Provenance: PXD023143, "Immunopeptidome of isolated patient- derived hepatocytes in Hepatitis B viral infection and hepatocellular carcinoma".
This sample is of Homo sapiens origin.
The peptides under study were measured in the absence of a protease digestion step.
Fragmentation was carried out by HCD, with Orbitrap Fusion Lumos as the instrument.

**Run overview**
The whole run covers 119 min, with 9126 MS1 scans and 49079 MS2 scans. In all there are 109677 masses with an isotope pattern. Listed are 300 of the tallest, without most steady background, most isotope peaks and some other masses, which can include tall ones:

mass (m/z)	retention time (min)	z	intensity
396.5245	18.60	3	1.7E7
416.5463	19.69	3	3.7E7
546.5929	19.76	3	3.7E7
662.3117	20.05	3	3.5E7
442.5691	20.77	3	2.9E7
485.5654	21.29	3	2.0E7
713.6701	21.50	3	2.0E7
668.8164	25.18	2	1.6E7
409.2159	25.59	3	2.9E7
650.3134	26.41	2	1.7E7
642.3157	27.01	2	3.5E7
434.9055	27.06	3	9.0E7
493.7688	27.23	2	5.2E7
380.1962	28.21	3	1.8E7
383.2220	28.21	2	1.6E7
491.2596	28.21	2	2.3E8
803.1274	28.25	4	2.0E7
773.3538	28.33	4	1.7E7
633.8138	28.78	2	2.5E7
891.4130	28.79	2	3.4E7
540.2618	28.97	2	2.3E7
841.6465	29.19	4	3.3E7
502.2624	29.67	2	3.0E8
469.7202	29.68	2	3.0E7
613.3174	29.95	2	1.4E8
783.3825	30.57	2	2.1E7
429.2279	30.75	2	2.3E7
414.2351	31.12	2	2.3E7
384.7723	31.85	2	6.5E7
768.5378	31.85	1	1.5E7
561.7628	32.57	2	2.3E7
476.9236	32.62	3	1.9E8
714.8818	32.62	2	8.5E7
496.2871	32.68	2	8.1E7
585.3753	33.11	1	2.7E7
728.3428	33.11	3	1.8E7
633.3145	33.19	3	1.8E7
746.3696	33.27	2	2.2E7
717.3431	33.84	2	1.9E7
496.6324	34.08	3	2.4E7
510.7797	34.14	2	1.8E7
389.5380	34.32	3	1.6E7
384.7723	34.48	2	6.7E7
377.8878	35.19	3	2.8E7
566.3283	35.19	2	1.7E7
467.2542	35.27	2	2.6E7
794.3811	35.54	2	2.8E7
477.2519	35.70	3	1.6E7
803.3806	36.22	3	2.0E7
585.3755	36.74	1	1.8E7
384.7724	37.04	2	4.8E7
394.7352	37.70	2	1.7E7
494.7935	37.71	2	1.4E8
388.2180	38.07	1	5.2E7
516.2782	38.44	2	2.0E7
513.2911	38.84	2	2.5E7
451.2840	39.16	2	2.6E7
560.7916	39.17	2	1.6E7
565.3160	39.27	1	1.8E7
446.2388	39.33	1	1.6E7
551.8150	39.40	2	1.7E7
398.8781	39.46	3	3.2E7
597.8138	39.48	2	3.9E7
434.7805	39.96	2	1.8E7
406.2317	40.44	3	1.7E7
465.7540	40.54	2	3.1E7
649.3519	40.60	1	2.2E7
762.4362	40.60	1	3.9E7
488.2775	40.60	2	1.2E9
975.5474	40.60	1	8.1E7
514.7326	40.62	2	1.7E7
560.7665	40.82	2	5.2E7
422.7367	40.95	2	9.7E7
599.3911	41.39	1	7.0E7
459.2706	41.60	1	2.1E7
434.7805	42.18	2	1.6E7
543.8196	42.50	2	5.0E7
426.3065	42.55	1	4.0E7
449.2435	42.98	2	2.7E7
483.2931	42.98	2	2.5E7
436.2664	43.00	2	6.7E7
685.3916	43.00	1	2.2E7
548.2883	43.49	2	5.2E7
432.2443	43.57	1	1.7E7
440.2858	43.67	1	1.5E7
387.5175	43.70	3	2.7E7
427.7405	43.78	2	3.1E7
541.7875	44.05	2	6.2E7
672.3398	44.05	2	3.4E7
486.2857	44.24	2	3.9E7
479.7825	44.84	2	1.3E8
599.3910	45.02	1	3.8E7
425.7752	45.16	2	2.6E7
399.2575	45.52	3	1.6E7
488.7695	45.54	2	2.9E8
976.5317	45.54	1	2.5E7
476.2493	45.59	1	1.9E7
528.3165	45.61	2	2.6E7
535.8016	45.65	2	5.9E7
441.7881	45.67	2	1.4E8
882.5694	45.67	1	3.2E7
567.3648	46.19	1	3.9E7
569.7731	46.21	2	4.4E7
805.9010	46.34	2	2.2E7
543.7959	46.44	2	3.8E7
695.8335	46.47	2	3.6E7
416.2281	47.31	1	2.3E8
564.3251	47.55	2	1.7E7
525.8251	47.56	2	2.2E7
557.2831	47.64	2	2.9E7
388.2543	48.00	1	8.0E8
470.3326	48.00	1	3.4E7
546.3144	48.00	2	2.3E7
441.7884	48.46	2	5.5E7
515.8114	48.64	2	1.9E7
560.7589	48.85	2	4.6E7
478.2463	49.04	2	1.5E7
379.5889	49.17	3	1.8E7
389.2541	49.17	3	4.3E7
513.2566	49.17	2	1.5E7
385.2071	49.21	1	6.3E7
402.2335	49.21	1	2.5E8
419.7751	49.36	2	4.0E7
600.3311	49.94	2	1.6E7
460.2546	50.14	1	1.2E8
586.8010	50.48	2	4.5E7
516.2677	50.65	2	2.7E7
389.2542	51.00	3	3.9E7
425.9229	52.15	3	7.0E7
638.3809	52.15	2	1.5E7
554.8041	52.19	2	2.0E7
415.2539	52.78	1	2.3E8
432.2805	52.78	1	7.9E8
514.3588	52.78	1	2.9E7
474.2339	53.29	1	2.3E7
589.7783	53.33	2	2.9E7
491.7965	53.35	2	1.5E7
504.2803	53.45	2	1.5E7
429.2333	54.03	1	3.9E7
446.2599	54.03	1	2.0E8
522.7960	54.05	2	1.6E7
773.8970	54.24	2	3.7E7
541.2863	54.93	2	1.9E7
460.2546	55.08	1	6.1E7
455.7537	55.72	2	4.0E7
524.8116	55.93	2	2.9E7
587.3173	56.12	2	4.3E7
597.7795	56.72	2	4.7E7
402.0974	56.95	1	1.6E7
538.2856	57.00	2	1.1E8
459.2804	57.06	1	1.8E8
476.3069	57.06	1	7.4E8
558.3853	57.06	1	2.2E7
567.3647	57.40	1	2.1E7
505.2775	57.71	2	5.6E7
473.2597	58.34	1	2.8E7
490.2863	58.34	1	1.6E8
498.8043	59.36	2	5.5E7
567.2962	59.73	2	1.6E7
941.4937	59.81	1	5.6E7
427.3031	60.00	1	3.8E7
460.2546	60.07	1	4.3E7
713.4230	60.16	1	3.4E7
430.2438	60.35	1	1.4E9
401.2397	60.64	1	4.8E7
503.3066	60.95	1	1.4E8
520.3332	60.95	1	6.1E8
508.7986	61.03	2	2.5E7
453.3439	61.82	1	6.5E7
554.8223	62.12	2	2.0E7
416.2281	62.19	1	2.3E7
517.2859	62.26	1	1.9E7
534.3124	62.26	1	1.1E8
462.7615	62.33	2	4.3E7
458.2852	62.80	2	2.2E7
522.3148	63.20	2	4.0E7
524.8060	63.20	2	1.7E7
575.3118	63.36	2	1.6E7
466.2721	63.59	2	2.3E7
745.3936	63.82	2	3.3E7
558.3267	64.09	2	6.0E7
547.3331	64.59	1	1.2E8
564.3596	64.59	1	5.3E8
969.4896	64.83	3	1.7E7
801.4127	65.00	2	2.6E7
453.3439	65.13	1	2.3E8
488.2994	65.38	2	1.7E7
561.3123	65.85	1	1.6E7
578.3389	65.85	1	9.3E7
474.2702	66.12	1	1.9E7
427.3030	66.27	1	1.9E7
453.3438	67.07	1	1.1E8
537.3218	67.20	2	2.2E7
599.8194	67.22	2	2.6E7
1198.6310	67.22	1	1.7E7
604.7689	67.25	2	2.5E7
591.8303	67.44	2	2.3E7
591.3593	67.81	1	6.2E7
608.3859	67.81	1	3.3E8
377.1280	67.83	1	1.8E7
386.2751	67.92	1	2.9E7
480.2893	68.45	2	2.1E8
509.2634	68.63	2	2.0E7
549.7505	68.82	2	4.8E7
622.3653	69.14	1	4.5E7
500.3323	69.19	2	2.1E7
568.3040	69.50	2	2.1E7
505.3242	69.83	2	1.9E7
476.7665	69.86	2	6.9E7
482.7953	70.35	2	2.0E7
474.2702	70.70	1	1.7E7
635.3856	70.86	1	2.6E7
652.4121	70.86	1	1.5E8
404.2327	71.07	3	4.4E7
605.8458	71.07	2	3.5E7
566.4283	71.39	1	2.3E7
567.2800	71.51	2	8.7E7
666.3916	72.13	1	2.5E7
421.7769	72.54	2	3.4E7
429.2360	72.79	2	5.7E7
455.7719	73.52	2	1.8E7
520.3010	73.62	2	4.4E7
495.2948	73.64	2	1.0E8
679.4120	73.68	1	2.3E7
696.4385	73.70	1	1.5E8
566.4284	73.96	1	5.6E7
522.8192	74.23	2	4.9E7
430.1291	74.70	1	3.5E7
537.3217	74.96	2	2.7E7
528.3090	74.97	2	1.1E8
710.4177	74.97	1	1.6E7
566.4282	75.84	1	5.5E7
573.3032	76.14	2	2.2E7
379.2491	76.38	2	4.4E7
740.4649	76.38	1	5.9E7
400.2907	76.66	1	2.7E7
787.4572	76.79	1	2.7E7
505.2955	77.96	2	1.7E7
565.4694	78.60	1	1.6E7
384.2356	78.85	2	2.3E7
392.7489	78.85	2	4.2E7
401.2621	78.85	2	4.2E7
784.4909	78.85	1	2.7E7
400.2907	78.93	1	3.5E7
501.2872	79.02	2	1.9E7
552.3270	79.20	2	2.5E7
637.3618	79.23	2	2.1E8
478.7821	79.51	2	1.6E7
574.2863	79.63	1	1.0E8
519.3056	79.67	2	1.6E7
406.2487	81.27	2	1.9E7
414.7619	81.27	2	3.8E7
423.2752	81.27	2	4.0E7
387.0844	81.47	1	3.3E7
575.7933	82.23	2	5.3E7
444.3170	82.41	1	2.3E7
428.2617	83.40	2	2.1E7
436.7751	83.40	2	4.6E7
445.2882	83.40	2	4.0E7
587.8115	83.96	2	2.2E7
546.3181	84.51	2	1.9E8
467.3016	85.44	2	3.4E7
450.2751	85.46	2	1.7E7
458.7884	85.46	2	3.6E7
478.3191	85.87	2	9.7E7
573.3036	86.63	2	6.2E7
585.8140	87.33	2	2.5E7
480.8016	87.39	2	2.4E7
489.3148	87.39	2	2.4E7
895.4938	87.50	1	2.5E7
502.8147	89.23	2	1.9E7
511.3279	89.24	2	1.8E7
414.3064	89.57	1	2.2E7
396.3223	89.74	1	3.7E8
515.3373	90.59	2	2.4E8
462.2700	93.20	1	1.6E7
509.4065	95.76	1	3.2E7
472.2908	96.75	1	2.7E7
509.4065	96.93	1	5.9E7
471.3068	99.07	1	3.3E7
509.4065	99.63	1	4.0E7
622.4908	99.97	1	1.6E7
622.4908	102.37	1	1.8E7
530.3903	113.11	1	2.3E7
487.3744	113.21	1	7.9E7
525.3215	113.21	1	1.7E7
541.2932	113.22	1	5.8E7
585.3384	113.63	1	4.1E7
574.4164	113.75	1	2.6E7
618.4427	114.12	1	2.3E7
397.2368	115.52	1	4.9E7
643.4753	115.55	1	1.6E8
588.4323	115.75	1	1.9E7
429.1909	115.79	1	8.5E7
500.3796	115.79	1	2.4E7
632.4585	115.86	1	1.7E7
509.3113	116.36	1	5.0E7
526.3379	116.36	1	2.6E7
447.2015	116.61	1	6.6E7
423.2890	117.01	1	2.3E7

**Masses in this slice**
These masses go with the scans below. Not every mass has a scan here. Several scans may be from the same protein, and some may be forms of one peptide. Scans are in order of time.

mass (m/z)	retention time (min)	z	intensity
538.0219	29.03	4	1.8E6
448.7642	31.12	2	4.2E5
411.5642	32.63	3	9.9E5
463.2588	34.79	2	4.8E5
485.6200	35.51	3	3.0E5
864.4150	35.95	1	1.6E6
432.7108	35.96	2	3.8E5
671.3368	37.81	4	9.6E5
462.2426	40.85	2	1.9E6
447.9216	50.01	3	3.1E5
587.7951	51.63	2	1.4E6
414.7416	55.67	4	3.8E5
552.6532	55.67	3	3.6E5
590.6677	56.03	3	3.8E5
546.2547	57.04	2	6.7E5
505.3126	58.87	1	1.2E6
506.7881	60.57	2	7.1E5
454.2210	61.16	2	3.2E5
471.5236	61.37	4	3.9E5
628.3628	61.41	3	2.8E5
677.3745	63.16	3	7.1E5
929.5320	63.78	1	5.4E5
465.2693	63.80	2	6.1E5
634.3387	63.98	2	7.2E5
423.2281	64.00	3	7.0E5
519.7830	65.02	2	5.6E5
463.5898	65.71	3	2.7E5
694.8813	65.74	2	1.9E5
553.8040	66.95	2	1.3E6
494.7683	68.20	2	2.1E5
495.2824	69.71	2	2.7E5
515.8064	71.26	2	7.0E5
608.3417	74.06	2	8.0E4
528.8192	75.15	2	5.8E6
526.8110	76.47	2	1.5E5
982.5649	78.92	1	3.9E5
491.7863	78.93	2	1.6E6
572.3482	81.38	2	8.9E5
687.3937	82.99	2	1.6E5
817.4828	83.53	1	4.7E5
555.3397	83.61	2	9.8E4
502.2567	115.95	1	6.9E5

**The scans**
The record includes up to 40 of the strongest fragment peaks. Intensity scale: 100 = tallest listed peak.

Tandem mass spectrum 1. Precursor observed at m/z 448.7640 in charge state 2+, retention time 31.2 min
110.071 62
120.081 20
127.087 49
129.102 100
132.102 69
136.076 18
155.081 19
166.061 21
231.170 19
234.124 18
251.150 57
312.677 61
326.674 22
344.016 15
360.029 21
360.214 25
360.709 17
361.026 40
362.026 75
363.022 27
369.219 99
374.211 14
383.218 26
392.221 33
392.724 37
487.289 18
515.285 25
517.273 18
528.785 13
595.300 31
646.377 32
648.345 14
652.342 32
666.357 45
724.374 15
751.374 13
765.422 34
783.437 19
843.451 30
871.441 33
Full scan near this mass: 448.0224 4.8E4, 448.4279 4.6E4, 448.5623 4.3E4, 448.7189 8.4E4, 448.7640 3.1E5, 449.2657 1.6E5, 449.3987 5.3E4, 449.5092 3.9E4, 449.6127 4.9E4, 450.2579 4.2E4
Matched peaks:
m/z 132.102: y1
m/z 231.170: y2
m/z 360.214: y3
m/z 646.377: y6
m/z 783.437: y7
m/z 392.221: y7 2+
m/z 251.150: b2
m/z 666.357: b6
m/z 765.422: b7
m/z 383.218: b7 2+
m/z 648.345: b6-H2O
m/z 374.211: b7-H2O 2+
m/z 110.071: Imm-H
Proposed peptide: IHKASEVL
Certainty: 99%

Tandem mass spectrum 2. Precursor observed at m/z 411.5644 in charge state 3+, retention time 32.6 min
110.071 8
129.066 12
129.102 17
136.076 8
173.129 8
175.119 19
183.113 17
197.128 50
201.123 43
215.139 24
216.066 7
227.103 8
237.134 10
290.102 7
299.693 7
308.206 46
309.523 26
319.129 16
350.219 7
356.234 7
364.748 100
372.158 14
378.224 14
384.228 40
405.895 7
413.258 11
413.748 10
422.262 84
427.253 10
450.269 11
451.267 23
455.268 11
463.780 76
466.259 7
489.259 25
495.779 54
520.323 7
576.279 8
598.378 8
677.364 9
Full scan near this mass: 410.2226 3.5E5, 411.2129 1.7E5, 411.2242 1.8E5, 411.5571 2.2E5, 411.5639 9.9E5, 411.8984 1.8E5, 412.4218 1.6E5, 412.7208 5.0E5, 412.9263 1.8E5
Matched peaks:
m/z 175.119: y1
m/z 308.206: y5 2+
m/z 364.748: y6 2+
m/z 422.262: y7 2+
m/z 495.779: y8 2+
m/z 413.258: y3-NH3
m/z 598.378: y5-NH3
m/z 299.693: y5-NH3 2+
m/z 356.234: y6-NH3 2+
m/z 413.748: y7-NH3 2+
m/z 463.780: y8-CH4SO 2+
m/z 372.158: b3-H2O
m/z 215.139: a2
Proposed peptide: ELM[+15.9949]DLGKVRR
Certainty: 99%

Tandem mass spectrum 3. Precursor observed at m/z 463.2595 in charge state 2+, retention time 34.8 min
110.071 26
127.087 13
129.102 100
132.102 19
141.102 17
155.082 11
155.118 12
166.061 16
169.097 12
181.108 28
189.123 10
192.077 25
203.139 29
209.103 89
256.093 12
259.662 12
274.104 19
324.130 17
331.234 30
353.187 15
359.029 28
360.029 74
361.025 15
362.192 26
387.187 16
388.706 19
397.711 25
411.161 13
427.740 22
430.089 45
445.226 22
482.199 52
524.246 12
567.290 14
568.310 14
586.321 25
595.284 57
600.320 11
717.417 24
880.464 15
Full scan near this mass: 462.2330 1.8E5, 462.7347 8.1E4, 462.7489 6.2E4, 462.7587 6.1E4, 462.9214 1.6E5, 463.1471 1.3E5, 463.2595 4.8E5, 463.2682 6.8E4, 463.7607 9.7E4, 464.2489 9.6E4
Matched peaks:
m/z 132.102: y1
m/z 203.139: y2
m/z 331.234: y3
m/z 717.417: y7
m/z 427.740: y8 2+
m/z 209.103: b2
m/z 324.130: b3
m/z 411.161: b4
m/z 482.199: b5
m/z 595.284: b6
m/z 362.192: b7 2+
m/z 397.711: b8 2+
m/z 353.187: b7-H2O 2+
m/z 388.706: b8-H2O 2+
m/z 181.108: a2
m/z 567.290: a6
m/z 256.093: int DSA-H2O
m/z 274.104: int DSA
m/z 387.187: int DSAI
m/z 110.071: Imm-H
Proposed peptide: AHDSAIKAL
Certainty: 99%

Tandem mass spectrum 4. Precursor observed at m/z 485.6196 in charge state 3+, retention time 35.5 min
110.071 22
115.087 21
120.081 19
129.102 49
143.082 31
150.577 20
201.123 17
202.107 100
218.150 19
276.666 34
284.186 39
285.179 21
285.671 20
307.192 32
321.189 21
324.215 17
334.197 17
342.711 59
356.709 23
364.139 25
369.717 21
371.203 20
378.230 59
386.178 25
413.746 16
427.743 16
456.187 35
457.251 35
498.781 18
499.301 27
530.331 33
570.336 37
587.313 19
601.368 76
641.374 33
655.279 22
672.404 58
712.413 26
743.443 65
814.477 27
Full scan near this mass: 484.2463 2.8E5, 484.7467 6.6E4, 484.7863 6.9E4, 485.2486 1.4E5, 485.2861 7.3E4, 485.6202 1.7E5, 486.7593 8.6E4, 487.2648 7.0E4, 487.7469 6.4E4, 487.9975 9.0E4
Matched peaks:
m/z 218.150: y2
m/z 530.331: y5
m/z 601.368: y6
m/z 672.404: y7
m/z 743.443: y8
m/z 814.477: y9
m/z 371.203: b3
m/z 499.301: b4
m/z 570.336: b5
m/z 285.671: b5 2+
m/z 641.374: b6
m/z 321.189: b6 2+
m/z 712.413: b7
m/z 356.709: b7 2+
m/z 427.743: b9 2+
m/z 498.781: b11 2+
m/z 129.102: y1-H2O
m/z 201.123: y2-NH3
m/z 120.081: b2-NH3 2+
m/z 276.666: b5-H2O 2+
m/z 115.087: int AA-CO
m/z 143.082: int AA
Proposed peptide: RVDKAAAAAAALQAK
Certainty: 99%

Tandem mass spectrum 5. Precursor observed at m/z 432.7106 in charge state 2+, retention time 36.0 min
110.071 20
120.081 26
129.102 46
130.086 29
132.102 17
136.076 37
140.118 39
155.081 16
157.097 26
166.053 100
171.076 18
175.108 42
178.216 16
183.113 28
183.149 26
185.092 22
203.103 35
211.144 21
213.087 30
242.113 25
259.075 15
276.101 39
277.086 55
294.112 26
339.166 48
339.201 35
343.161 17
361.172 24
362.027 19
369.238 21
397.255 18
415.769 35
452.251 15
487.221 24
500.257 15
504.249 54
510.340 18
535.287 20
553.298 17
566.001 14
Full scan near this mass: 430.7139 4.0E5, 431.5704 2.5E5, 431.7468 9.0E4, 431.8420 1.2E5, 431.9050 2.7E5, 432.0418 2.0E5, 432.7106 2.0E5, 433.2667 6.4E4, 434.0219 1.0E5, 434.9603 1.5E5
Matched peaks:
m/z 166.053: y1
m/z 294.112: y2
m/z 504.249: y4
m/z 203.103: b2
m/z 361.172: b4
m/z 276.101: y2-H2O
m/z 277.086: y2-NH3
m/z 487.221: y4-NH3
m/z 185.092: b2-H2O
m/z 242.113: b3-H2O
m/z 343.161: b4-H2O
m/z 553.298: b6-H2O
m/z 175.108: a2
m/z 339.201: int PLQ
Proposed peptide: TTGTPLQM[+15.9949]
Certainty: 85%

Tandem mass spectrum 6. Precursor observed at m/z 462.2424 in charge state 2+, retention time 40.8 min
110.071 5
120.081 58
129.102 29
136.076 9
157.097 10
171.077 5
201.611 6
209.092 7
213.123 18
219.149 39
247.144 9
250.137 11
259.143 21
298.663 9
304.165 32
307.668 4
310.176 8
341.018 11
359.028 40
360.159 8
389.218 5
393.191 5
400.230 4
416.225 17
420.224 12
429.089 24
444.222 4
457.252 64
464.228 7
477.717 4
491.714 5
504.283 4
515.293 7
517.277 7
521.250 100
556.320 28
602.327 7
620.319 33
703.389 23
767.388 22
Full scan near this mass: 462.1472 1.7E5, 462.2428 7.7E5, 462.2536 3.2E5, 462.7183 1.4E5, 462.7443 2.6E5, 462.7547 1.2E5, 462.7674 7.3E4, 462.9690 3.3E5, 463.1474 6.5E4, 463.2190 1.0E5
Matched peaks:
m/z 393.191: y3
m/z 464.228: y4
m/z 521.250: y5
m/z 620.319: y6
m/z 767.388: y7
m/z 157.097: b2
m/z 304.165: b3
m/z 602.327: b7
m/z 400.230: y4-CH4SO
m/z 457.252: y5-CH4SO
m/z 556.320: y6-CH4SO
m/z 703.389: y7-CH4SO
m/z 129.102: a2
m/z 219.149: int VF-CO
m/z 247.144: int VF
m/z 120.081: Imm-F
Proposed peptide: GVFVGAAM[+15.9949]R
Certainty: 95%
Not ruled out: GVFVGSAMR (5%)
More than one sequence is compatible with the scan.

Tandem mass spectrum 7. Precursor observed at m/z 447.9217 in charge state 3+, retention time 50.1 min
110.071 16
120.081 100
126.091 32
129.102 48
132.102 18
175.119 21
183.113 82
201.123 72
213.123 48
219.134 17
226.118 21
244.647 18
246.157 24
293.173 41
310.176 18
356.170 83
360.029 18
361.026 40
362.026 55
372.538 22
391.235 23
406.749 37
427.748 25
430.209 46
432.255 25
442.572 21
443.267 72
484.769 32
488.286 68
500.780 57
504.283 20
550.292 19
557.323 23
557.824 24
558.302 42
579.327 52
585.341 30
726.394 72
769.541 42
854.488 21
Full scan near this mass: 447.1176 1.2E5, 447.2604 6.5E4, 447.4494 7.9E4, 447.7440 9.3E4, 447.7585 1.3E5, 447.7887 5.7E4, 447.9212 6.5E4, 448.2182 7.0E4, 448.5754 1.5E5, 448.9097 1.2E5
Matched peaks:
m/z 175.119: y1
m/z 246.157: y2
m/z 488.286: y4
m/z 244.647: y4 2+
m/z 443.267: y7 2+
m/z 500.780: y8 2+
m/z 557.323: y9 2+
m/z 854.488: b7
m/z 427.748: b7 2+
m/z 201.123: a2
m/z 557.824: y9 2+ M+1
Proposed peptide: EVIDQRLIEAR
Certainty: 99%

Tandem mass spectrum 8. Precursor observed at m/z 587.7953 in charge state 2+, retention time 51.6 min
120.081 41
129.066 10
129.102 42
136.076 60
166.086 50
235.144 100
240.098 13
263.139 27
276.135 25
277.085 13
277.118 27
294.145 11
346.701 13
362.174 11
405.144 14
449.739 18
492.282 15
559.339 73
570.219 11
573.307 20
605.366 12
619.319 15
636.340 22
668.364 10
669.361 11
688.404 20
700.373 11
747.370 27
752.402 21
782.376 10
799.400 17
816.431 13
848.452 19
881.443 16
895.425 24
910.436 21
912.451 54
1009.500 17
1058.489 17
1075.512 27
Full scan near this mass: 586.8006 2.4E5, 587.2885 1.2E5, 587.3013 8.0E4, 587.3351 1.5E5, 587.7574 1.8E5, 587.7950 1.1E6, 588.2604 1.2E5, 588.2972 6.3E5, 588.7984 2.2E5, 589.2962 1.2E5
Matched peaks:
m/z 166.086: y1
m/z 294.145: y2
m/z 570.219: y4
m/z 912.451: y7
m/z 1075.512: y8
m/z 263.139: b2
m/z 492.282: b4
m/z 605.366: b5
m/z 752.402: b6
m/z 881.443: b7
m/z 1009.500: b8
m/z 276.135: y2-H2O
m/z 277.118: y2-NH3
m/z 848.452: y7-CH4SO
m/z 895.425: y7-NH3
m/z 1058.489: y8-NH3
m/z 688.404: b6-CH4SO
m/z 235.144: a2
m/z 277.085: int M[+15.9949]E
m/z 362.174: int TIM[+15.9949]
m/z 405.144: int M[+15.9949]EQ
m/z 120.081: Imm-F
m/z 136.076: Imm-Y
Proposed peptide: VYKTIM[+15.9949]EQF
Certainty: 99%

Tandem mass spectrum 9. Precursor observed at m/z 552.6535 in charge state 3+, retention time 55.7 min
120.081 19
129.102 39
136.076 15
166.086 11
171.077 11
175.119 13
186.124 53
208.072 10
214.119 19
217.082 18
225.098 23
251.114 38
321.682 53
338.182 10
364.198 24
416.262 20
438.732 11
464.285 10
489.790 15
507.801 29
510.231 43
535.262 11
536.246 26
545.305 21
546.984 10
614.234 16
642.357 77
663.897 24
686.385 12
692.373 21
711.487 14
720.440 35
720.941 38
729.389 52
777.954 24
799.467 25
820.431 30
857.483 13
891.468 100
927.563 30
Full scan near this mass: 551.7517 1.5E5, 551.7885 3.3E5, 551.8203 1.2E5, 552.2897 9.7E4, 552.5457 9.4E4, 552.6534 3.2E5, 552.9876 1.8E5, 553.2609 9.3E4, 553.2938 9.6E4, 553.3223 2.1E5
Matched peaks:
m/z 175.119: y1
m/z 416.262: y3
m/z 545.305: y4
m/z 642.357: y5
m/z 321.682: y5 2+
m/z 729.389: y6
m/z 857.483: y7
m/z 663.897: y11 2+
m/z 720.440: y12 2+
m/z 777.954: y13 2+
m/z 217.082: b2
m/z 686.385: b6
m/z 799.467: b7
m/z 927.563: b8
m/z 464.285: b8 2+
m/z 507.801: b9 2+
m/z 720.941: y12 2+ M+1
Proposed peptide: TDLSRILKSPEIQR
Certainty: 99%

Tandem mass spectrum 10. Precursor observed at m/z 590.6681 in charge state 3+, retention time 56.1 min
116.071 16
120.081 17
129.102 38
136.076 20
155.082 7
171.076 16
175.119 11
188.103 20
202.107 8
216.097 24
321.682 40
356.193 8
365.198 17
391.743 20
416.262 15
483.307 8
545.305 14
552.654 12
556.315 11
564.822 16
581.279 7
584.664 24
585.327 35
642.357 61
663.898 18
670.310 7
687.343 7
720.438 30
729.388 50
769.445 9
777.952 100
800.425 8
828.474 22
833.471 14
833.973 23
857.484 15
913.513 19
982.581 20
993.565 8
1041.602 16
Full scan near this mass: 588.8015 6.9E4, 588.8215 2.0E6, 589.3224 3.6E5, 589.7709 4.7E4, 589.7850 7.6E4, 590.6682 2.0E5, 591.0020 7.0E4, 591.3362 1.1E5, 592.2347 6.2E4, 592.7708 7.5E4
Against scan 9, the neutral mass is about 114.04 Da heavier. Recurring here: that scan's y4, y5, y5 2+, y6, y7, y11 2+, y12 2+ and y13 2+. Shifted by that mass, divided by the ion's charge: that scan's b6 to 800.425 (b7 here), b7 to 913.513 (b8 here), b8 to 1041.602 (b9 here), b9 2+ to 564.822 (b10 2+ here).
Matched peaks:
m/z 175.119: y1
m/z 416.262: y3
m/z 545.305: y4
m/z 642.357: y5
m/z 321.682: y5 2+
m/z 729.388: y6
m/z 365.198: y6 2+
m/z 857.484: y7
m/z 663.898: y11 2+
m/z 720.438: y12 2+
m/z 777.952: y13 2+
m/z 828.474: y14 2+
m/z 552.654: y14 3+
m/z 216.097: b2
m/z 687.343: b6
m/z 800.425: b7
m/z 913.513: b8
m/z 1041.602: b9
m/z 564.822: b10 2+
m/z 356.193: y6-H2O 2+
m/z 769.445: y13-NH3 2+
m/z 670.310: b6-NH3
m/z 556.315: b10-NH3 2+
m/z 188.103: a2
m/z 584.664: p-H2O 3+
Proposed peptide: NTDLSRILKSPEIQR
Certainty: 99%

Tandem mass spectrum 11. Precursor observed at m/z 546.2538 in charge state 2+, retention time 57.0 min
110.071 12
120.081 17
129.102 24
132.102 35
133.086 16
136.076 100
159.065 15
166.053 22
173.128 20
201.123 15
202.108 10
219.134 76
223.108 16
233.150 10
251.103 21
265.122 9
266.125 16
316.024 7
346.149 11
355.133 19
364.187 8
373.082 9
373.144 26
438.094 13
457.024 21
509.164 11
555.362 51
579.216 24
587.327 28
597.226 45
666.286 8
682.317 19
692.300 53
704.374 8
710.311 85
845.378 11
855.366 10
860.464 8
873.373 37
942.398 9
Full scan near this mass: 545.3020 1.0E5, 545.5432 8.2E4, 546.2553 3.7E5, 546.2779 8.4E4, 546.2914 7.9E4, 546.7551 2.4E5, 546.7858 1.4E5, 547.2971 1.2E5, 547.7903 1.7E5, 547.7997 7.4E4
Matched peaks:
m/z 132.102: y1
m/z 219.134: y2
m/z 597.226: b5
m/z 710.311: b6
m/z 873.373: b7
m/z 201.123: y2-H2O
m/z 364.187: y3-H2O
m/z 579.216: b5-H2O
m/z 692.300: b6-H2O
m/z 855.366: b7-H2O
m/z 942.398: b8-H2O
m/z 682.317: a6
m/z 845.378: a7
m/z 223.108: int YS-CO
m/z 251.103: int YS
m/z 110.071: Imm-H
m/z 136.076: Imm-Y
Proposed peptide: HENDTIYSL
Certainty: 95%
Not ruled out: HESENLYSI (5%)
More than one sequence is compatible with the scan.

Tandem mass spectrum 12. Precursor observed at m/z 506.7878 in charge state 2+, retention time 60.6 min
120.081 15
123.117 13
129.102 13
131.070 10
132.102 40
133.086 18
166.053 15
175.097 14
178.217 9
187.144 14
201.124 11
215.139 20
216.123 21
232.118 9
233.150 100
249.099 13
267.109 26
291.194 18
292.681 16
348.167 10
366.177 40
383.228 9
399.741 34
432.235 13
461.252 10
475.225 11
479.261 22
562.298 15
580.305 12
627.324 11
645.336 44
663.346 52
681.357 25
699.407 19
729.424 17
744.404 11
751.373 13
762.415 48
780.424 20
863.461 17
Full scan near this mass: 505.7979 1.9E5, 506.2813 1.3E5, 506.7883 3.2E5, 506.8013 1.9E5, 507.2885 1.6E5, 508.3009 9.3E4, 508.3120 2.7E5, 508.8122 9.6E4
Matched peaks:
m/z 132.102: y1
m/z 233.150: y2
m/z 267.109: b2
m/z 366.177: b3
m/z 479.261: b4
m/z 580.305: b5
m/z 681.357: b6
m/z 780.424: b7
m/z 215.139: y2-H2O
m/z 249.099: b2-H2O
m/z 348.167: b3-H2O
m/z 461.252: b4-H2O
m/z 562.298: b5-H2O
m/z 663.346: b6-H2O
m/z 762.415: b7-H2O
m/z 863.461: b8-H2O
m/z 432.235: b8-H2O 2+
m/z 201.124: int TV
Proposed peptide: EHVLTTVTL
Certainty: 99%

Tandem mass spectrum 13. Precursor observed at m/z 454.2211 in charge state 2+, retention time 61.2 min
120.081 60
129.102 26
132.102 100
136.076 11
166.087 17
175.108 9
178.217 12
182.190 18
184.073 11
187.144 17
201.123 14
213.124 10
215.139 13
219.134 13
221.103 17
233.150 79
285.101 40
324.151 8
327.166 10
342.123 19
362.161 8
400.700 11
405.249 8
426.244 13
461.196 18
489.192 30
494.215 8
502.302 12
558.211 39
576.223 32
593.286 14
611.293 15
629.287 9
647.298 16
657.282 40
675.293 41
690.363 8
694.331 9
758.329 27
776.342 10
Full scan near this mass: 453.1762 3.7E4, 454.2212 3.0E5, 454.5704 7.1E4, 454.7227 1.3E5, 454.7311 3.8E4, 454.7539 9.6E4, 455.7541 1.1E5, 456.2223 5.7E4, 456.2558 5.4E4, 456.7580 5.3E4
Matched peaks:
m/z 132.102: y1
m/z 233.150: y2
m/z 285.101: b2
m/z 342.123: b3
m/z 489.192: b4
m/z 576.223: b5
m/z 675.293: b6
m/z 776.342: b7
m/z 215.139: y2-H2O
m/z 221.103: b2-CH4SO
m/z 558.211: b5-H2O
m/z 611.293: b6-CH4SO
m/z 657.282: b6-H2O
m/z 758.329: b7-H2O
m/z 461.196: a4
m/z 647.298: a6
m/z 201.123: int VT
m/z 120.081: Imm-F
Proposed peptide: M[+15.9949]HGFSVTL
Certainty: 95%

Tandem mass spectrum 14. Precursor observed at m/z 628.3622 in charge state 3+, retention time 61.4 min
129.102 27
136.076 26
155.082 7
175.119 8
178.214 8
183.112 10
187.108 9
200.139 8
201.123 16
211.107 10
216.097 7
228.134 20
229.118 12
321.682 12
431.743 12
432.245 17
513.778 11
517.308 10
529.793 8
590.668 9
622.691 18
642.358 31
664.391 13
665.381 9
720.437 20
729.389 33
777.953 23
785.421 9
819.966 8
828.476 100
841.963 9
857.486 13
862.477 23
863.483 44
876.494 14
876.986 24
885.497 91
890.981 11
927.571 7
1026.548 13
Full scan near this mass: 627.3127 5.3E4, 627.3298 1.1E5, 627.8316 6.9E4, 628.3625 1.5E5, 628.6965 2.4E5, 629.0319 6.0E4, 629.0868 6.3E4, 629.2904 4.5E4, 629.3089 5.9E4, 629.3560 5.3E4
Relative to scan 10, the neutral mass is about 113.08 Da heavier. Shared peaks include that scan's y1, y5, y5 2+, y6, y7, y12 2+, y13 2+ and y14 2+.
Matched peaks:
m/z 175.119: y1
m/z 642.358: y5
m/z 321.682: y5 2+
m/z 729.389: y6
m/z 857.486: y7
m/z 720.437: y12 2+
m/z 777.953: y13 2+
m/z 828.476: y14 2+
m/z 885.497: y15 2+
m/z 590.668: y15 3+
m/z 228.134: b2
m/z 819.966: y14-NH3 2+
m/z 876.494: y15-H2O 2+
m/z 876.986: y15-NH3 2+
m/z 211.107: b2-NH3
m/z 200.139: a2
m/z 622.691: p-NH3 3+
m/z 183.112: int LS-H2O
m/z 201.123: int LS
m/z 216.097: int NT
m/z 229.118: int DL
Proposed peptide: INTDLSRILKSPEIQR
Certainty: 99%

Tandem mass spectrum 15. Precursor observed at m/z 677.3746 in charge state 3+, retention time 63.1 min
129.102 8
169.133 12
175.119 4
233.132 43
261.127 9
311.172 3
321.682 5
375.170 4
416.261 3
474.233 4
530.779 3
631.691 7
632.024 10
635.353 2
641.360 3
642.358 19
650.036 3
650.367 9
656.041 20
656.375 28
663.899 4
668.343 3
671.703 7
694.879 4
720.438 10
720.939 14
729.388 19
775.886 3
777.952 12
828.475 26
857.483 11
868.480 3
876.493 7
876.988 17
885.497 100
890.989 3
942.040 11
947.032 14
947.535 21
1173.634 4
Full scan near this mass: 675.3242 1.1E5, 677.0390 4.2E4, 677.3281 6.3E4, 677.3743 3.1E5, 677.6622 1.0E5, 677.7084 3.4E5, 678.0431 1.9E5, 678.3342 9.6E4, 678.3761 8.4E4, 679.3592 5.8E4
Against scan 14, the neutral mass is about 147.04 Da heavier. Recurring here: scan 14's y5, y5 2+, y6, y7, y12 2+, y13 2+, y14 2+ and y15 2+. Moved by the same mass: that scan's b2 to 375.170 (b3 here).
Matched peaks:
m/z 175.119: y1
m/z 416.261: y3
m/z 642.358: y5
m/z 321.682: y5 2+
m/z 729.388: y6
m/z 857.483: y7
m/z 663.899: y11 2+
m/z 720.438: y12 2+
m/z 777.952: y13 2+
m/z 828.475: y14 2+
m/z 885.497: y15 2+
m/z 942.040: y16 2+
m/z 261.127: b2
m/z 375.170: b3
m/z 474.233: b8 2+
m/z 530.779: b9 2+
m/z 1173.634: b10
m/z 694.879: b12 2+
m/z 876.493: y15-H2O 2+
m/z 876.988: y15-NH3 2+
m/z 311.172: b3-CH4SO
m/z 233.132: a2
m/z 656.041: p-CH4SO 3+
m/z 671.703: p-NH3 3+
m/z 656.375: p-CH4SO 3+ M+1
m/z 720.939: y12 2+ M+1
Proposed peptide: M[+15.9949]INTDLSRILKSPEIQR
Certainty: 99%

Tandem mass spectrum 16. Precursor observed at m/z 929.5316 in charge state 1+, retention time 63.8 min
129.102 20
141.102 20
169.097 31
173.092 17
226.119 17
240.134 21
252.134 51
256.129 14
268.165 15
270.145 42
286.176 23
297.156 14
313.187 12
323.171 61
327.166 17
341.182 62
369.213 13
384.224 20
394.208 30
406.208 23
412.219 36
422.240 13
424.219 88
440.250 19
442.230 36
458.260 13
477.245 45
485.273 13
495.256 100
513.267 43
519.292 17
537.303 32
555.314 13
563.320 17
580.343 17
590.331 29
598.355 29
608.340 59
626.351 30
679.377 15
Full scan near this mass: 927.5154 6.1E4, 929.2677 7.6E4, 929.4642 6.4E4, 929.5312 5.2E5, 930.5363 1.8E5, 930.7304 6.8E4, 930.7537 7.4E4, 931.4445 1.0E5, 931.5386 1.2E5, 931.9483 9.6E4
Matched peaks:
m/z 169.097: b2
m/z 240.134: b3
m/z 341.182: b4
m/z 412.219: b5
m/z 513.267: b6
m/z 626.351: b7
m/z 286.176: y3-H2O
m/z 394.208: b5-H2O
m/z 495.256: b6-H2O
m/z 608.340: b7-H2O
m/z 679.377: b8-H2O
m/z 141.102: a2
m/z 313.187: a4
m/z 384.224: a5
m/z 485.273: a6
m/z 598.355: a7
m/z 252.134: int PAT-H2O
m/z 270.145: int PAT
m/z 442.230: int PATAT
m/z 555.314: int PATATI
Proposed peptide: APATATIATL
Certainty: 99%

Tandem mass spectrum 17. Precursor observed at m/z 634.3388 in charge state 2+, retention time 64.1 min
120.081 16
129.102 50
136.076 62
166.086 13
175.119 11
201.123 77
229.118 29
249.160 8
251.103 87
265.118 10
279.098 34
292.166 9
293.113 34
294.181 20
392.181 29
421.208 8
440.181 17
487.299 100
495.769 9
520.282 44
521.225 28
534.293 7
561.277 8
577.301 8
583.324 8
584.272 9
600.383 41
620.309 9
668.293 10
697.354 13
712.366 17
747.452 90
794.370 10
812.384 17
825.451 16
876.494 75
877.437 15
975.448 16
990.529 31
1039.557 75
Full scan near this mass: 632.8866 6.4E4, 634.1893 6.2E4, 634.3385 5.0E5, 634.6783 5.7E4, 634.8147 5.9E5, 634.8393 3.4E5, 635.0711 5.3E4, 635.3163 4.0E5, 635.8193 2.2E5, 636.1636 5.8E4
Matched peaks:
m/z 175.119: y1
m/z 487.299: y4
m/z 600.383: y5
m/z 747.452: y6
m/z 876.494: y7
m/z 1039.557: y8
m/z 520.282: y8 2+
m/z 229.118: b2
m/z 392.181: b3
m/z 521.225: b4
m/z 668.293: b5
m/z 201.123: a2
m/z 265.118: int YE-CO
m/z 293.113: int YE
m/z 440.181: int YEF
m/z 120.081: Imm-F
m/z 136.076: Imm-Y
Proposed peptide: DIYEFLPSKR
Certainty: 99%
Probable co-eluting peptide: DYLEKYYKF (2+), giving y1 166.086, b2 279.098, y2 294.181, y4 620.309, b6 812.384, b7 975.448, y7 990.529

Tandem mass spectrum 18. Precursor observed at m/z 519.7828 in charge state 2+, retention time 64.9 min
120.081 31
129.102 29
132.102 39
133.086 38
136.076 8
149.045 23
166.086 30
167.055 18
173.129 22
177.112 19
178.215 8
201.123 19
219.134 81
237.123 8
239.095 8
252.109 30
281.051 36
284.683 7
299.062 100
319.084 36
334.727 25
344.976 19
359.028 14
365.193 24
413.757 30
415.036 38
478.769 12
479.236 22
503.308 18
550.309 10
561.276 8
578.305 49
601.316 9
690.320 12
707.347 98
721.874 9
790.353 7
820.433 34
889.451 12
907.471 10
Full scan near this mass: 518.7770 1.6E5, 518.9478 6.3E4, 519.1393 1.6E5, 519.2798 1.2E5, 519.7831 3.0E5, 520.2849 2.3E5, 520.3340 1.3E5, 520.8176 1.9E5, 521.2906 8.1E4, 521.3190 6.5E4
Matched peaks:
m/z 132.102: y1
m/z 219.134: y2
m/z 252.109: b2
m/z 365.193: b3
m/z 479.236: b4
m/z 578.305: b5
m/z 707.347: b6
m/z 820.433: b7
m/z 907.471: b8
m/z 201.123: y2-H2O
m/z 561.276: b5-NH3
m/z 690.320: b6-NH3
m/z 889.451: b8-H2O
m/z 550.309: a5
Proposed peptide: NHINVELSL
Certainty: 99%

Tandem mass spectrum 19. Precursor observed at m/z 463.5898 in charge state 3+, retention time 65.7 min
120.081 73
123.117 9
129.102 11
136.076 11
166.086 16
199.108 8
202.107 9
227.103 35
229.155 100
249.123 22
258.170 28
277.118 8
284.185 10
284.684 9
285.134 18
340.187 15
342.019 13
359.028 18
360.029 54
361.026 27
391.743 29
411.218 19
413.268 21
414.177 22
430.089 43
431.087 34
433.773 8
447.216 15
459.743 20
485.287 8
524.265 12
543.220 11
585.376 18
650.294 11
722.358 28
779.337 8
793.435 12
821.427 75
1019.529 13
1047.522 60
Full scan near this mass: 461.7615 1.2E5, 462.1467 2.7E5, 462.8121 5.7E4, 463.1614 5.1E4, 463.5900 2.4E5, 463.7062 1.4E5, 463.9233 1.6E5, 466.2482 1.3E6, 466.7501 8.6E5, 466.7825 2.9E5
Matched peaks:
m/z 229.155: y2
m/z 722.358: b6
m/z 821.427: b7
m/z 411.218: b7 2+
m/z 459.743: b8 2+
m/z 1047.522: b9
m/z 524.265: b9 2+
m/z 793.435: a7
m/z 1019.529: a9
m/z 340.187: int PEL
Proposed peptide: GHRIEEVPELPL
Certainty: 90%

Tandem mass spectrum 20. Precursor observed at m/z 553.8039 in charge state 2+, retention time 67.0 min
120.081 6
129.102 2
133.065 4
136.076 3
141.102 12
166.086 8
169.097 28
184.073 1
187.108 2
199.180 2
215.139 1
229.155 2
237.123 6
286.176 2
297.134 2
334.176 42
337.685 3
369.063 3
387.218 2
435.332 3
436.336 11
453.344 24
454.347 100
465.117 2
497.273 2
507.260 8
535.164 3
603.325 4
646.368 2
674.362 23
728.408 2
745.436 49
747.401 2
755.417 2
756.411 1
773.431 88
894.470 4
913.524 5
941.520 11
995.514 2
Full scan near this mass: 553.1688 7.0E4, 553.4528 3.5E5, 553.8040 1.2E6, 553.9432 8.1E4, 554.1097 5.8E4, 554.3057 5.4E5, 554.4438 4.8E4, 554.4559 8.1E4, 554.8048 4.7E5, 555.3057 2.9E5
Matched peaks:
m/z 166.086: y1
m/z 237.123: y2
m/z 334.176: y3
m/z 603.325: b5
m/z 674.362: b6
m/z 337.685: b6 2+
m/z 773.431: b7
m/z 387.218: b7 2+
m/z 941.520: b9
m/z 755.417: b7-H2O
m/z 756.411: b7-NH3
m/z 646.368: a6
m/z 745.436: a7
m/z 913.524: a9
m/z 141.102: int PA-CO
m/z 169.097: int PA
m/z 187.108: int SV
m/z 120.081: Imm-F
m/z 136.076: Imm-Y
Proposed peptide: RPYSVAVPAF
Certainty: 99%

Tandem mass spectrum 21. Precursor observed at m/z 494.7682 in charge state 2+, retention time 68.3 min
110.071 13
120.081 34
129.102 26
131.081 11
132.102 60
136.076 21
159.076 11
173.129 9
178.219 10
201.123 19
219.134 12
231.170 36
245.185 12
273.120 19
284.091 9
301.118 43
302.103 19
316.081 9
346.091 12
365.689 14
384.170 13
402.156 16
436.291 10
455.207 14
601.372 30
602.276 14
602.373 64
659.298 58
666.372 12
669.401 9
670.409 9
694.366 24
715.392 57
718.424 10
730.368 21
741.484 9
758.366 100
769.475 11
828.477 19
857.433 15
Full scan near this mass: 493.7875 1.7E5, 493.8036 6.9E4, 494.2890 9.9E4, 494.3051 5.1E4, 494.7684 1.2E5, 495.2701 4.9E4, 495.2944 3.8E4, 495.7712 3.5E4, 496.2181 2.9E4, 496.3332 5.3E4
Matched peaks:
m/z 132.102: y1
m/z 231.170: y2
m/z 384.170: b3
m/z 455.207: b4
m/z 602.276: b5
m/z 659.298: b6
m/z 758.366: b7
m/z 857.433: b8
m/z 694.366: b7-CH4SO
m/z 730.368: a7
m/z 110.071: Imm-H
m/z 120.081: Imm-F
Proposed peptide: VHM[+15.9949]AFGVVL
Certainty: 99%

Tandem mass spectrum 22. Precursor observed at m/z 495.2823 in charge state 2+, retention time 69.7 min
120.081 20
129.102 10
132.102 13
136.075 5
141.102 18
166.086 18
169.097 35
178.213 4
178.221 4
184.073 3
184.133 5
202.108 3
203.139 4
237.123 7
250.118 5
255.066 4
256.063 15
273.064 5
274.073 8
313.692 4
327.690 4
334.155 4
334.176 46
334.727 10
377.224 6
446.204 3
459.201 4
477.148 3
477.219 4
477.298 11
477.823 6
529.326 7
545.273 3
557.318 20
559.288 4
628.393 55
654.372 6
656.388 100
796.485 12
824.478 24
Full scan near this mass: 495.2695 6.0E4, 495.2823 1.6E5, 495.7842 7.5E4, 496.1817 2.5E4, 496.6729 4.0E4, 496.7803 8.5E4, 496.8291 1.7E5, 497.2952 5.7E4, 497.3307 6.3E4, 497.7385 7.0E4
Matched peaks:
m/z 166.086: y1
m/z 237.123: y2
m/z 334.176: y3
m/z 557.318: b5
m/z 656.388: b6
m/z 377.224: b7 2+
m/z 824.478: b8
m/z 529.326: a5
m/z 628.393: a6
m/z 796.485: a8
m/z 141.102: int PA-CO
m/z 169.097: int PA
m/z 120.081: Imm-F
Proposed peptide: FRGPVVPAF
Certainty: 90%

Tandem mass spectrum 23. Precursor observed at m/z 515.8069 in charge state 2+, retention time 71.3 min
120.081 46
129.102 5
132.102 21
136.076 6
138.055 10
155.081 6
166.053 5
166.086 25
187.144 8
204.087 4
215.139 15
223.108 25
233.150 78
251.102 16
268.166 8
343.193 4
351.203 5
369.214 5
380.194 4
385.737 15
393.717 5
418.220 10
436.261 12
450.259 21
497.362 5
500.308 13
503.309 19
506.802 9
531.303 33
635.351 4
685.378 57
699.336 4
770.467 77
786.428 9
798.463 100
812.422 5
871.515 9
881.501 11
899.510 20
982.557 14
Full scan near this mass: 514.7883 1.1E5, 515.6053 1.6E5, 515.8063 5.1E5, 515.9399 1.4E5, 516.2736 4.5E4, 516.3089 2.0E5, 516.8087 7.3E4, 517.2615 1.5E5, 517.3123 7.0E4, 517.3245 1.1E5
Matched peaks:
m/z 132.102: y1
m/z 233.150: y2
m/z 500.308: y5
m/z 418.220: b3
m/z 531.303: b4
m/z 685.378: b6
m/z 343.193: b6 2+
m/z 798.463: b7
m/z 899.510: b8
m/z 450.259: b8 2+
m/z 215.139: y2-H2O
m/z 881.501: b8-H2O
m/z 503.309: a4
m/z 770.467: a7
m/z 871.515: a8
m/z 506.802: p-H2O 2+
m/z 155.081: int PG
m/z 268.166: int IPG
m/z 369.214: int PGIT
m/z 120.081: Imm-F
Proposed peptide: FRNIPGITL
Certainty: 99%

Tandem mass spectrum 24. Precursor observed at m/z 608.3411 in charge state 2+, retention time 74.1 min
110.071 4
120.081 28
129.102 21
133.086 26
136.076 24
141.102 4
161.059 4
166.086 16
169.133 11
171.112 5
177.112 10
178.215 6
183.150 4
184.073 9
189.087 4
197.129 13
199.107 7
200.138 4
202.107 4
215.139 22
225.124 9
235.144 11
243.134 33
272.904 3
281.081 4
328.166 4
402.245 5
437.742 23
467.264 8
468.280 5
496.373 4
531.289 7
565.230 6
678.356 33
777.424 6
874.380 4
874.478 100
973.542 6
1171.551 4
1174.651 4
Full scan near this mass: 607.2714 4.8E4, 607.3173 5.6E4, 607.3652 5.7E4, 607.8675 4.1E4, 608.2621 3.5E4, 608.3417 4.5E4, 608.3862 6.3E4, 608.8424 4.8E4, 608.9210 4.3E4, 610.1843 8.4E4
Matched peaks:
m/z 402.245: y4
m/z 531.289: y5
m/z 678.356: y6
m/z 777.424: y7
m/z 874.478: y8
m/z 437.742: y8 2+
m/z 973.542: y9
m/z 243.134: b2
m/z 225.124: b2-H2O
m/z 215.139: a2
m/z 169.133: int VP-CO
m/z 171.112: int AV
m/z 197.129: int VP
m/z 120.081: Imm-F
Proposed peptide: ELVPVFEAVGR
Certainty: 99%

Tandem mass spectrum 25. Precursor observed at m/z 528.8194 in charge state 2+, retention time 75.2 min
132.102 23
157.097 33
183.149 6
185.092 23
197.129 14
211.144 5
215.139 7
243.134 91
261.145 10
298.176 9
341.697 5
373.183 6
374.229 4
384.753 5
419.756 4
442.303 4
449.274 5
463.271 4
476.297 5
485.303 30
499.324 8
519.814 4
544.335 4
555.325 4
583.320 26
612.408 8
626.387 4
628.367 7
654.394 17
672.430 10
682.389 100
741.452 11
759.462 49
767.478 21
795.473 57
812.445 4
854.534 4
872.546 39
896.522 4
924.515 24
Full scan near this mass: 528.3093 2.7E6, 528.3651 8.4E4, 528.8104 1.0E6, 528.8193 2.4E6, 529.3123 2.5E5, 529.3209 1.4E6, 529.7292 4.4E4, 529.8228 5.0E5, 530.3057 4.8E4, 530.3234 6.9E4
Matched peaks:
m/z 132.102: y1
m/z 261.145: y2
m/z 374.229: y3
m/z 544.335: y5
m/z 672.430: y6
m/z 759.462: y7
m/z 872.546: y8
m/z 485.303: y9 2+
m/z 185.092: b2
m/z 298.176: b3
m/z 626.387: b6
m/z 463.271: b9 2+
m/z 243.134: y2-H2O
m/z 741.452: y7-H2O
m/z 854.534: y8-H2O
m/z 476.297: y9-H2O 2+
m/z 157.097: a2
m/z 519.814: p-H2O 2+
m/z 183.149: int PL-CO
m/z 211.144: int PL
m/z 442.303: int LSKI
Proposed peptide: SPLSKIGIEL
Certainty: 99%

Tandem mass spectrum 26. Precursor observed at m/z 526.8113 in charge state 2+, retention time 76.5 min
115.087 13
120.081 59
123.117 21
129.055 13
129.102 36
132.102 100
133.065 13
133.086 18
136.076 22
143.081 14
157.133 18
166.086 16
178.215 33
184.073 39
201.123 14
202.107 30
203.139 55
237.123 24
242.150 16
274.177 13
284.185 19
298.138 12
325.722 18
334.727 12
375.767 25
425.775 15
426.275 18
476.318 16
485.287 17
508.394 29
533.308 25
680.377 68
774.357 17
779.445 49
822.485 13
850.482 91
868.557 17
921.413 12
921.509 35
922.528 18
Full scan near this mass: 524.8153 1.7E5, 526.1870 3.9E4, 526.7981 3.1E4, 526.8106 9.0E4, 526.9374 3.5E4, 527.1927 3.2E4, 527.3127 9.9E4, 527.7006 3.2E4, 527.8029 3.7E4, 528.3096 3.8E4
Matched peaks:
m/z 132.102: y1
m/z 203.139: y2
m/z 274.177: y3
m/z 533.308: b4
m/z 680.377: b5
m/z 779.445: b6
m/z 850.482: b7
m/z 822.485: a7
m/z 115.087: int AA-CO
m/z 143.081: int AA
m/z 242.150: int LQ
m/z 120.081: Imm-F
m/z 136.076: Imm-Y
Proposed peptide: KYLQFVAAL
Certainty: 99%

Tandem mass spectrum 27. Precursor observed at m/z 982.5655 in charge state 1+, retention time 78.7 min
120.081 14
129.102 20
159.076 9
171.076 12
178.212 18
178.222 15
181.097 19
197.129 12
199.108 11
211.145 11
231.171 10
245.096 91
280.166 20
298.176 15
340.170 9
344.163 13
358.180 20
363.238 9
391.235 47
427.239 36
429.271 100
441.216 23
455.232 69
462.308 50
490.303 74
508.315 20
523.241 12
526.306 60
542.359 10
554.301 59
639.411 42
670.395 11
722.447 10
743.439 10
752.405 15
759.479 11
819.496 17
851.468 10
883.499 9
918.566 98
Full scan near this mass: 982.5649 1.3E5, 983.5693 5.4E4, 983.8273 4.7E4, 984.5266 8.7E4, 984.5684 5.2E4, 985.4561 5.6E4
Matched peaks:
m/z 231.171: y2
m/z 429.271: y4
m/z 542.359: y5
m/z 639.411: y6
m/z 883.499: y8
m/z 197.129: b2
m/z 344.163: b3
m/z 441.216: b4
m/z 554.301: b5
m/z 752.405: b7
m/z 851.468: b8
m/z 722.447: y7-CH4SO
m/z 819.496: y8-CH4SO
m/z 280.166: b3-CH4SO
m/z 490.303: b5-CH4SO
m/z 526.306: a5
m/z 918.566: p-CH4SO
m/z 298.176: int PTV
m/z 358.180: int M[+15.9949]PL
m/z 455.232: int PM[+15.9949]PL
m/z 508.315: int PLPTV
Proposed peptide: VPM[+15.9949]PLPTVL
Certainty: 99%

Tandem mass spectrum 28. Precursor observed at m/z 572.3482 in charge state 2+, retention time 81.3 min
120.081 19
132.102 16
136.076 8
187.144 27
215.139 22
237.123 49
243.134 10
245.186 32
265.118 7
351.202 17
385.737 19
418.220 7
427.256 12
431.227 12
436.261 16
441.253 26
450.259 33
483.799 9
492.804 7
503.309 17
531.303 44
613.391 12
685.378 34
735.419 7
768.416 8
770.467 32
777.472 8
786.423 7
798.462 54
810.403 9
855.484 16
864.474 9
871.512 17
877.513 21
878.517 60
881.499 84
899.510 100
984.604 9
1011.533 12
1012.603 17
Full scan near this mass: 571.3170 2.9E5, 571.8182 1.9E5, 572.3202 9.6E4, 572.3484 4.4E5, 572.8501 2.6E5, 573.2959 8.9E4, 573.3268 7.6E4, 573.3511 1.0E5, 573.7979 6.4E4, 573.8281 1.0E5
Relative to scan 23, this peptide measures about 113.08 Da heavier. The peaks in common include that scan's b3, b4, b6, b7, b8, b8 2+ and y1. Shifted by that mass: that scan's y5 to 613.391 (y6 here).
Matched peaks:
m/z 132.102: y1
m/z 245.186: y2
m/z 613.391: y6
m/z 418.220: b3
m/z 531.303: b4
m/z 685.378: b6
m/z 798.462: b7
m/z 899.510: b8
m/z 450.259: b8 2+
m/z 1012.603: b9
m/z 881.499: b8-H2O
m/z 441.253: b8-H2O 2+
m/z 503.309: a4
m/z 770.467: a7
m/z 871.512: a8
m/z 984.604: a9
m/z 187.144: int IT-CO
m/z 215.139: int IT
m/z 120.081: Imm-F
Proposed peptide: FRNIPGITLL
Certainty: 99%

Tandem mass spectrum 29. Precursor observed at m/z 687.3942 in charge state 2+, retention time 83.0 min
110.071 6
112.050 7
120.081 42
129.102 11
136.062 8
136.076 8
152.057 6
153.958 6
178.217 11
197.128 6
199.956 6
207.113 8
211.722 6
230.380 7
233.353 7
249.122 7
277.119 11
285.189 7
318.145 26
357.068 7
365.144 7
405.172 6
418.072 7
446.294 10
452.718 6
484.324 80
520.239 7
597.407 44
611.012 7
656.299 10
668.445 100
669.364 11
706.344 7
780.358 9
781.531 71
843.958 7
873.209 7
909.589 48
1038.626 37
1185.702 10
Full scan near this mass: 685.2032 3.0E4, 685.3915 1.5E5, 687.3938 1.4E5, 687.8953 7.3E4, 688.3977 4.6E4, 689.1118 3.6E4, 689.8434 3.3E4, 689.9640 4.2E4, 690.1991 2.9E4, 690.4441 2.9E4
Matched peaks:
m/z 484.324: y4
m/z 597.407: y5
m/z 668.445: y6
m/z 781.531: y7
m/z 909.589: y8
m/z 1038.626: y9
m/z 1185.702: y10
m/z 706.344: b6
m/z 318.145: b3-H2O
m/z 197.128: int PV
m/z 249.122: int FE-CO
m/z 277.119: int FE
m/z 120.081: Imm-F
Proposed peptide: TSFEQLALPVLR
Certainty: 99%

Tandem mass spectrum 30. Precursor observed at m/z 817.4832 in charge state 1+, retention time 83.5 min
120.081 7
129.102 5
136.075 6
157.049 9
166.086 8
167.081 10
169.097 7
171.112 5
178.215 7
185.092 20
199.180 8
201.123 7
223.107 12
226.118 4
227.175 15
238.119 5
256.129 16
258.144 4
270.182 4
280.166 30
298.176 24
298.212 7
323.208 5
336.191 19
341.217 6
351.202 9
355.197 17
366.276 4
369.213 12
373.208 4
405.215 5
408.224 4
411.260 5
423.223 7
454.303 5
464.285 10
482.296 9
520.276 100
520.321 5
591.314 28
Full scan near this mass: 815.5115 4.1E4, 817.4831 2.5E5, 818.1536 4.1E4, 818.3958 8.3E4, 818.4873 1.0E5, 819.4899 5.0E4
Matched peaks:
m/z 166.086: y1
m/z 223.107: y2
m/z 336.191: y3
m/z 423.223: y4
m/z 520.276: y5
m/z 591.314: y6
m/z 227.175: b2
m/z 298.212: b3
m/z 482.296: b5
m/z 405.215: y4-H2O
m/z 464.285: b5-H2O
m/z 199.180: a2
m/z 454.303: a5
m/z 167.081: int PS-H2O
m/z 169.097: int AP
m/z 171.112: int LG
m/z 185.092: int PS
m/z 201.123: int SL
m/z 238.119: int APS-H2O
m/z 256.129: int APS
m/z 258.144: int SLG
m/z 280.166: int PSL-H2O
m/z 298.176: int PSL
m/z 355.197: int PSLG
m/z 369.213: int IAPS
m/z 120.081: Imm-F
Proposed peptide: IIAPSLGF
Certainty: 75%
Not ruled out: ILAPSLFG (20%)
More than one sequence is compatible with the scan.

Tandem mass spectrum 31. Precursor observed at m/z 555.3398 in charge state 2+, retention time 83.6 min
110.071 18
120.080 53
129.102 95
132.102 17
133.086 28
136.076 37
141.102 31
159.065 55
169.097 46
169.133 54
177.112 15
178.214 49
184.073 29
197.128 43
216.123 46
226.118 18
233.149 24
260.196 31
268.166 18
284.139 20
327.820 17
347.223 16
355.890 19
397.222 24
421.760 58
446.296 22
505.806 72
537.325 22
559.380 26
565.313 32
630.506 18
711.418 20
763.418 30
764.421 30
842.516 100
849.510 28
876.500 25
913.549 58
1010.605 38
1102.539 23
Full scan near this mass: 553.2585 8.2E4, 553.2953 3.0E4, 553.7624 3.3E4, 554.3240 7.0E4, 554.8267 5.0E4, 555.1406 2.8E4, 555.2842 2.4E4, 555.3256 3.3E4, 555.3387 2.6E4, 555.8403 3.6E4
Matched peaks:
m/z 132.102: y1
m/z 260.196: y2
m/z 446.296: y4
m/z 559.380: y5
m/z 842.516: y7
m/z 421.760: y7 2+
m/z 913.549: y8
m/z 1010.605: y9
m/z 505.806: y9 2+
m/z 197.128: b2
m/z 268.166: b3
m/z 169.133: a2
m/z 397.222: int PWL
m/z 565.313: int PAPWL
m/z 711.418: int PWLSVK
Proposed peptide: VPAPWLSVKL
Certainty: 99%

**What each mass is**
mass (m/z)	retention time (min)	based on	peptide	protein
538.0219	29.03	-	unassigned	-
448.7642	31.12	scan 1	IHKASEVL	NTPCR
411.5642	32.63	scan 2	ELM[+15.9949]DLGKVRR	DMXL2 (or a close relative)
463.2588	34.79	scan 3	AHDSAIKAL	DMXL2
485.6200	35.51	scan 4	RVDKAAAAAAALQAK	RPL4
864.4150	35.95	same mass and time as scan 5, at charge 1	TTGTPLQM[+15.9949]	TIMD4
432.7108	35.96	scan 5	TTGTPLQM[+15.9949]	TIMD4
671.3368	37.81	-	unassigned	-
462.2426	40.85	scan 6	GVFVGAAM[+15.9949]R	PCK1
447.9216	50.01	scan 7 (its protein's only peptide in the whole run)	EVIDQRLIEAR	YEATS2 (rests on one peptide)
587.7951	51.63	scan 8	VYKTIM[+15.9949]EQF	BAIAP2
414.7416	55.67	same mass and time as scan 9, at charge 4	TDLSRILKSPEIQR	RPL4
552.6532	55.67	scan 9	TDLSRILKSPEIQR	RPL4
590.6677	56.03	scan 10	NTDLSRILKSPEIQR	RPL4
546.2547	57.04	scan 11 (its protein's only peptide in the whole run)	HENDTIYSL	CYP4A22 (rests on one peptide)
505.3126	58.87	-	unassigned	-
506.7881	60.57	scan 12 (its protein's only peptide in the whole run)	EHVLTTVTL	ATG9A (rests on one peptide)
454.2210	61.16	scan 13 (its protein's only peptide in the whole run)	M[+15.9949]HGFSVTL	ALG1 (rests on one peptide)
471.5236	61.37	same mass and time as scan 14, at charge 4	INTDLSRILKSPEIQR	RPL4
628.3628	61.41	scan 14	INTDLSRILKSPEIQR	RPL4
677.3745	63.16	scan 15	M[+15.9949]INTDLSRILKSPEIQR	RPL4
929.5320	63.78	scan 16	APATATIATL	RBM47
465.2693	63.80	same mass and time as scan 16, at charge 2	APATATIATL	RBM47
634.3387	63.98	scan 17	DIYEFLPSKR	ST6GAL1
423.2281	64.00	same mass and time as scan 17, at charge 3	DIYEFLPSKR	ST6GAL1
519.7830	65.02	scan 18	NHINVELSL	RPL9
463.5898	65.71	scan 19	GHRIEEVPELPL	RPL4
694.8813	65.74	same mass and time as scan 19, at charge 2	GHRIEEVPELPL	RPL4
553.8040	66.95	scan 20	RPYSVAVPAF	BAIAP2
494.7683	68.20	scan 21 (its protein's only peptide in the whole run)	VHM[+15.9949]AFGVVL	TCIRG1 (rests on one peptide)
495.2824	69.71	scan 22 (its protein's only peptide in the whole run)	FRGPVVPAF	SPRYD4 (rests on one peptide)
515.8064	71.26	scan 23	FRNIPGITL	RPL4
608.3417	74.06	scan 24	ELVPVFEAVGR	RBM47
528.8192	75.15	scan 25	SPLSKIGIEL	PCK1
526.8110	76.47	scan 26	KYLQFVAAL	TRRAP
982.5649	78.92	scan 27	VPM[+15.9949]PLPTVL	DMXL2
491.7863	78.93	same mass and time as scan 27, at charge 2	VPM[+15.9949]PLPTVL	DMXL2
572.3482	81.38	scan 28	FRNIPGITLL	RPL4
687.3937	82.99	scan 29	TSFEQLALPVLR	NTPCR
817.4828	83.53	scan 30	IIAPSLGF (uncertain)	TIMD4, if the peptide is right
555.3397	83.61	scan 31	VPAPWLSVKL	AP2A1 (or a close relative)
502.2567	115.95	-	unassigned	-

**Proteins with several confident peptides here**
- Scans 1 and 29: 2 peptides of Cancer-related nucleoside-triphosphatase (NTPCR, Q9BSD7). These scans cover residues 19-26 and 86-97 of its 190 residues.
- Scans 2, 3 and 27: 3 peptides of DmX-like protein 2 (DMXL2, Q8TDJ6). These scans cover residues 482-490, 1354-1363 and 2940-2948 of its 3036 residues. 1 of the peptides could also come from a close relative.
- Scans 4, 9, 10, 14, 15, 19, 23 and 28: 8 peptides of Large ribosomal subunit protein uL4 (RPL4, P36578). These scans cover residues 141-152, 221-230, 284-300 and 350-364 of its 427 residues.
- Scans 6 and 25: 2 peptides of Phosphoenolpyruvate carboxykinase, cytosolic [GTP] (PCK1, P35558). These scans cover residues 151-160 and 453-461 of its 622 residues.
- Scans 8 and 20: 2 peptides of BAR/IMD domain-containing adapter protein 2 (BAIAP2, Q9UQB8). These scans cover residues 16-24 and 489-498 of its 552 residues.
- Scans 16 and 24: 2 peptides of RNA-binding protein 47 (RBM47, A0AV96). These scans cover residues 86-96 and 546-555 of its 593 residues.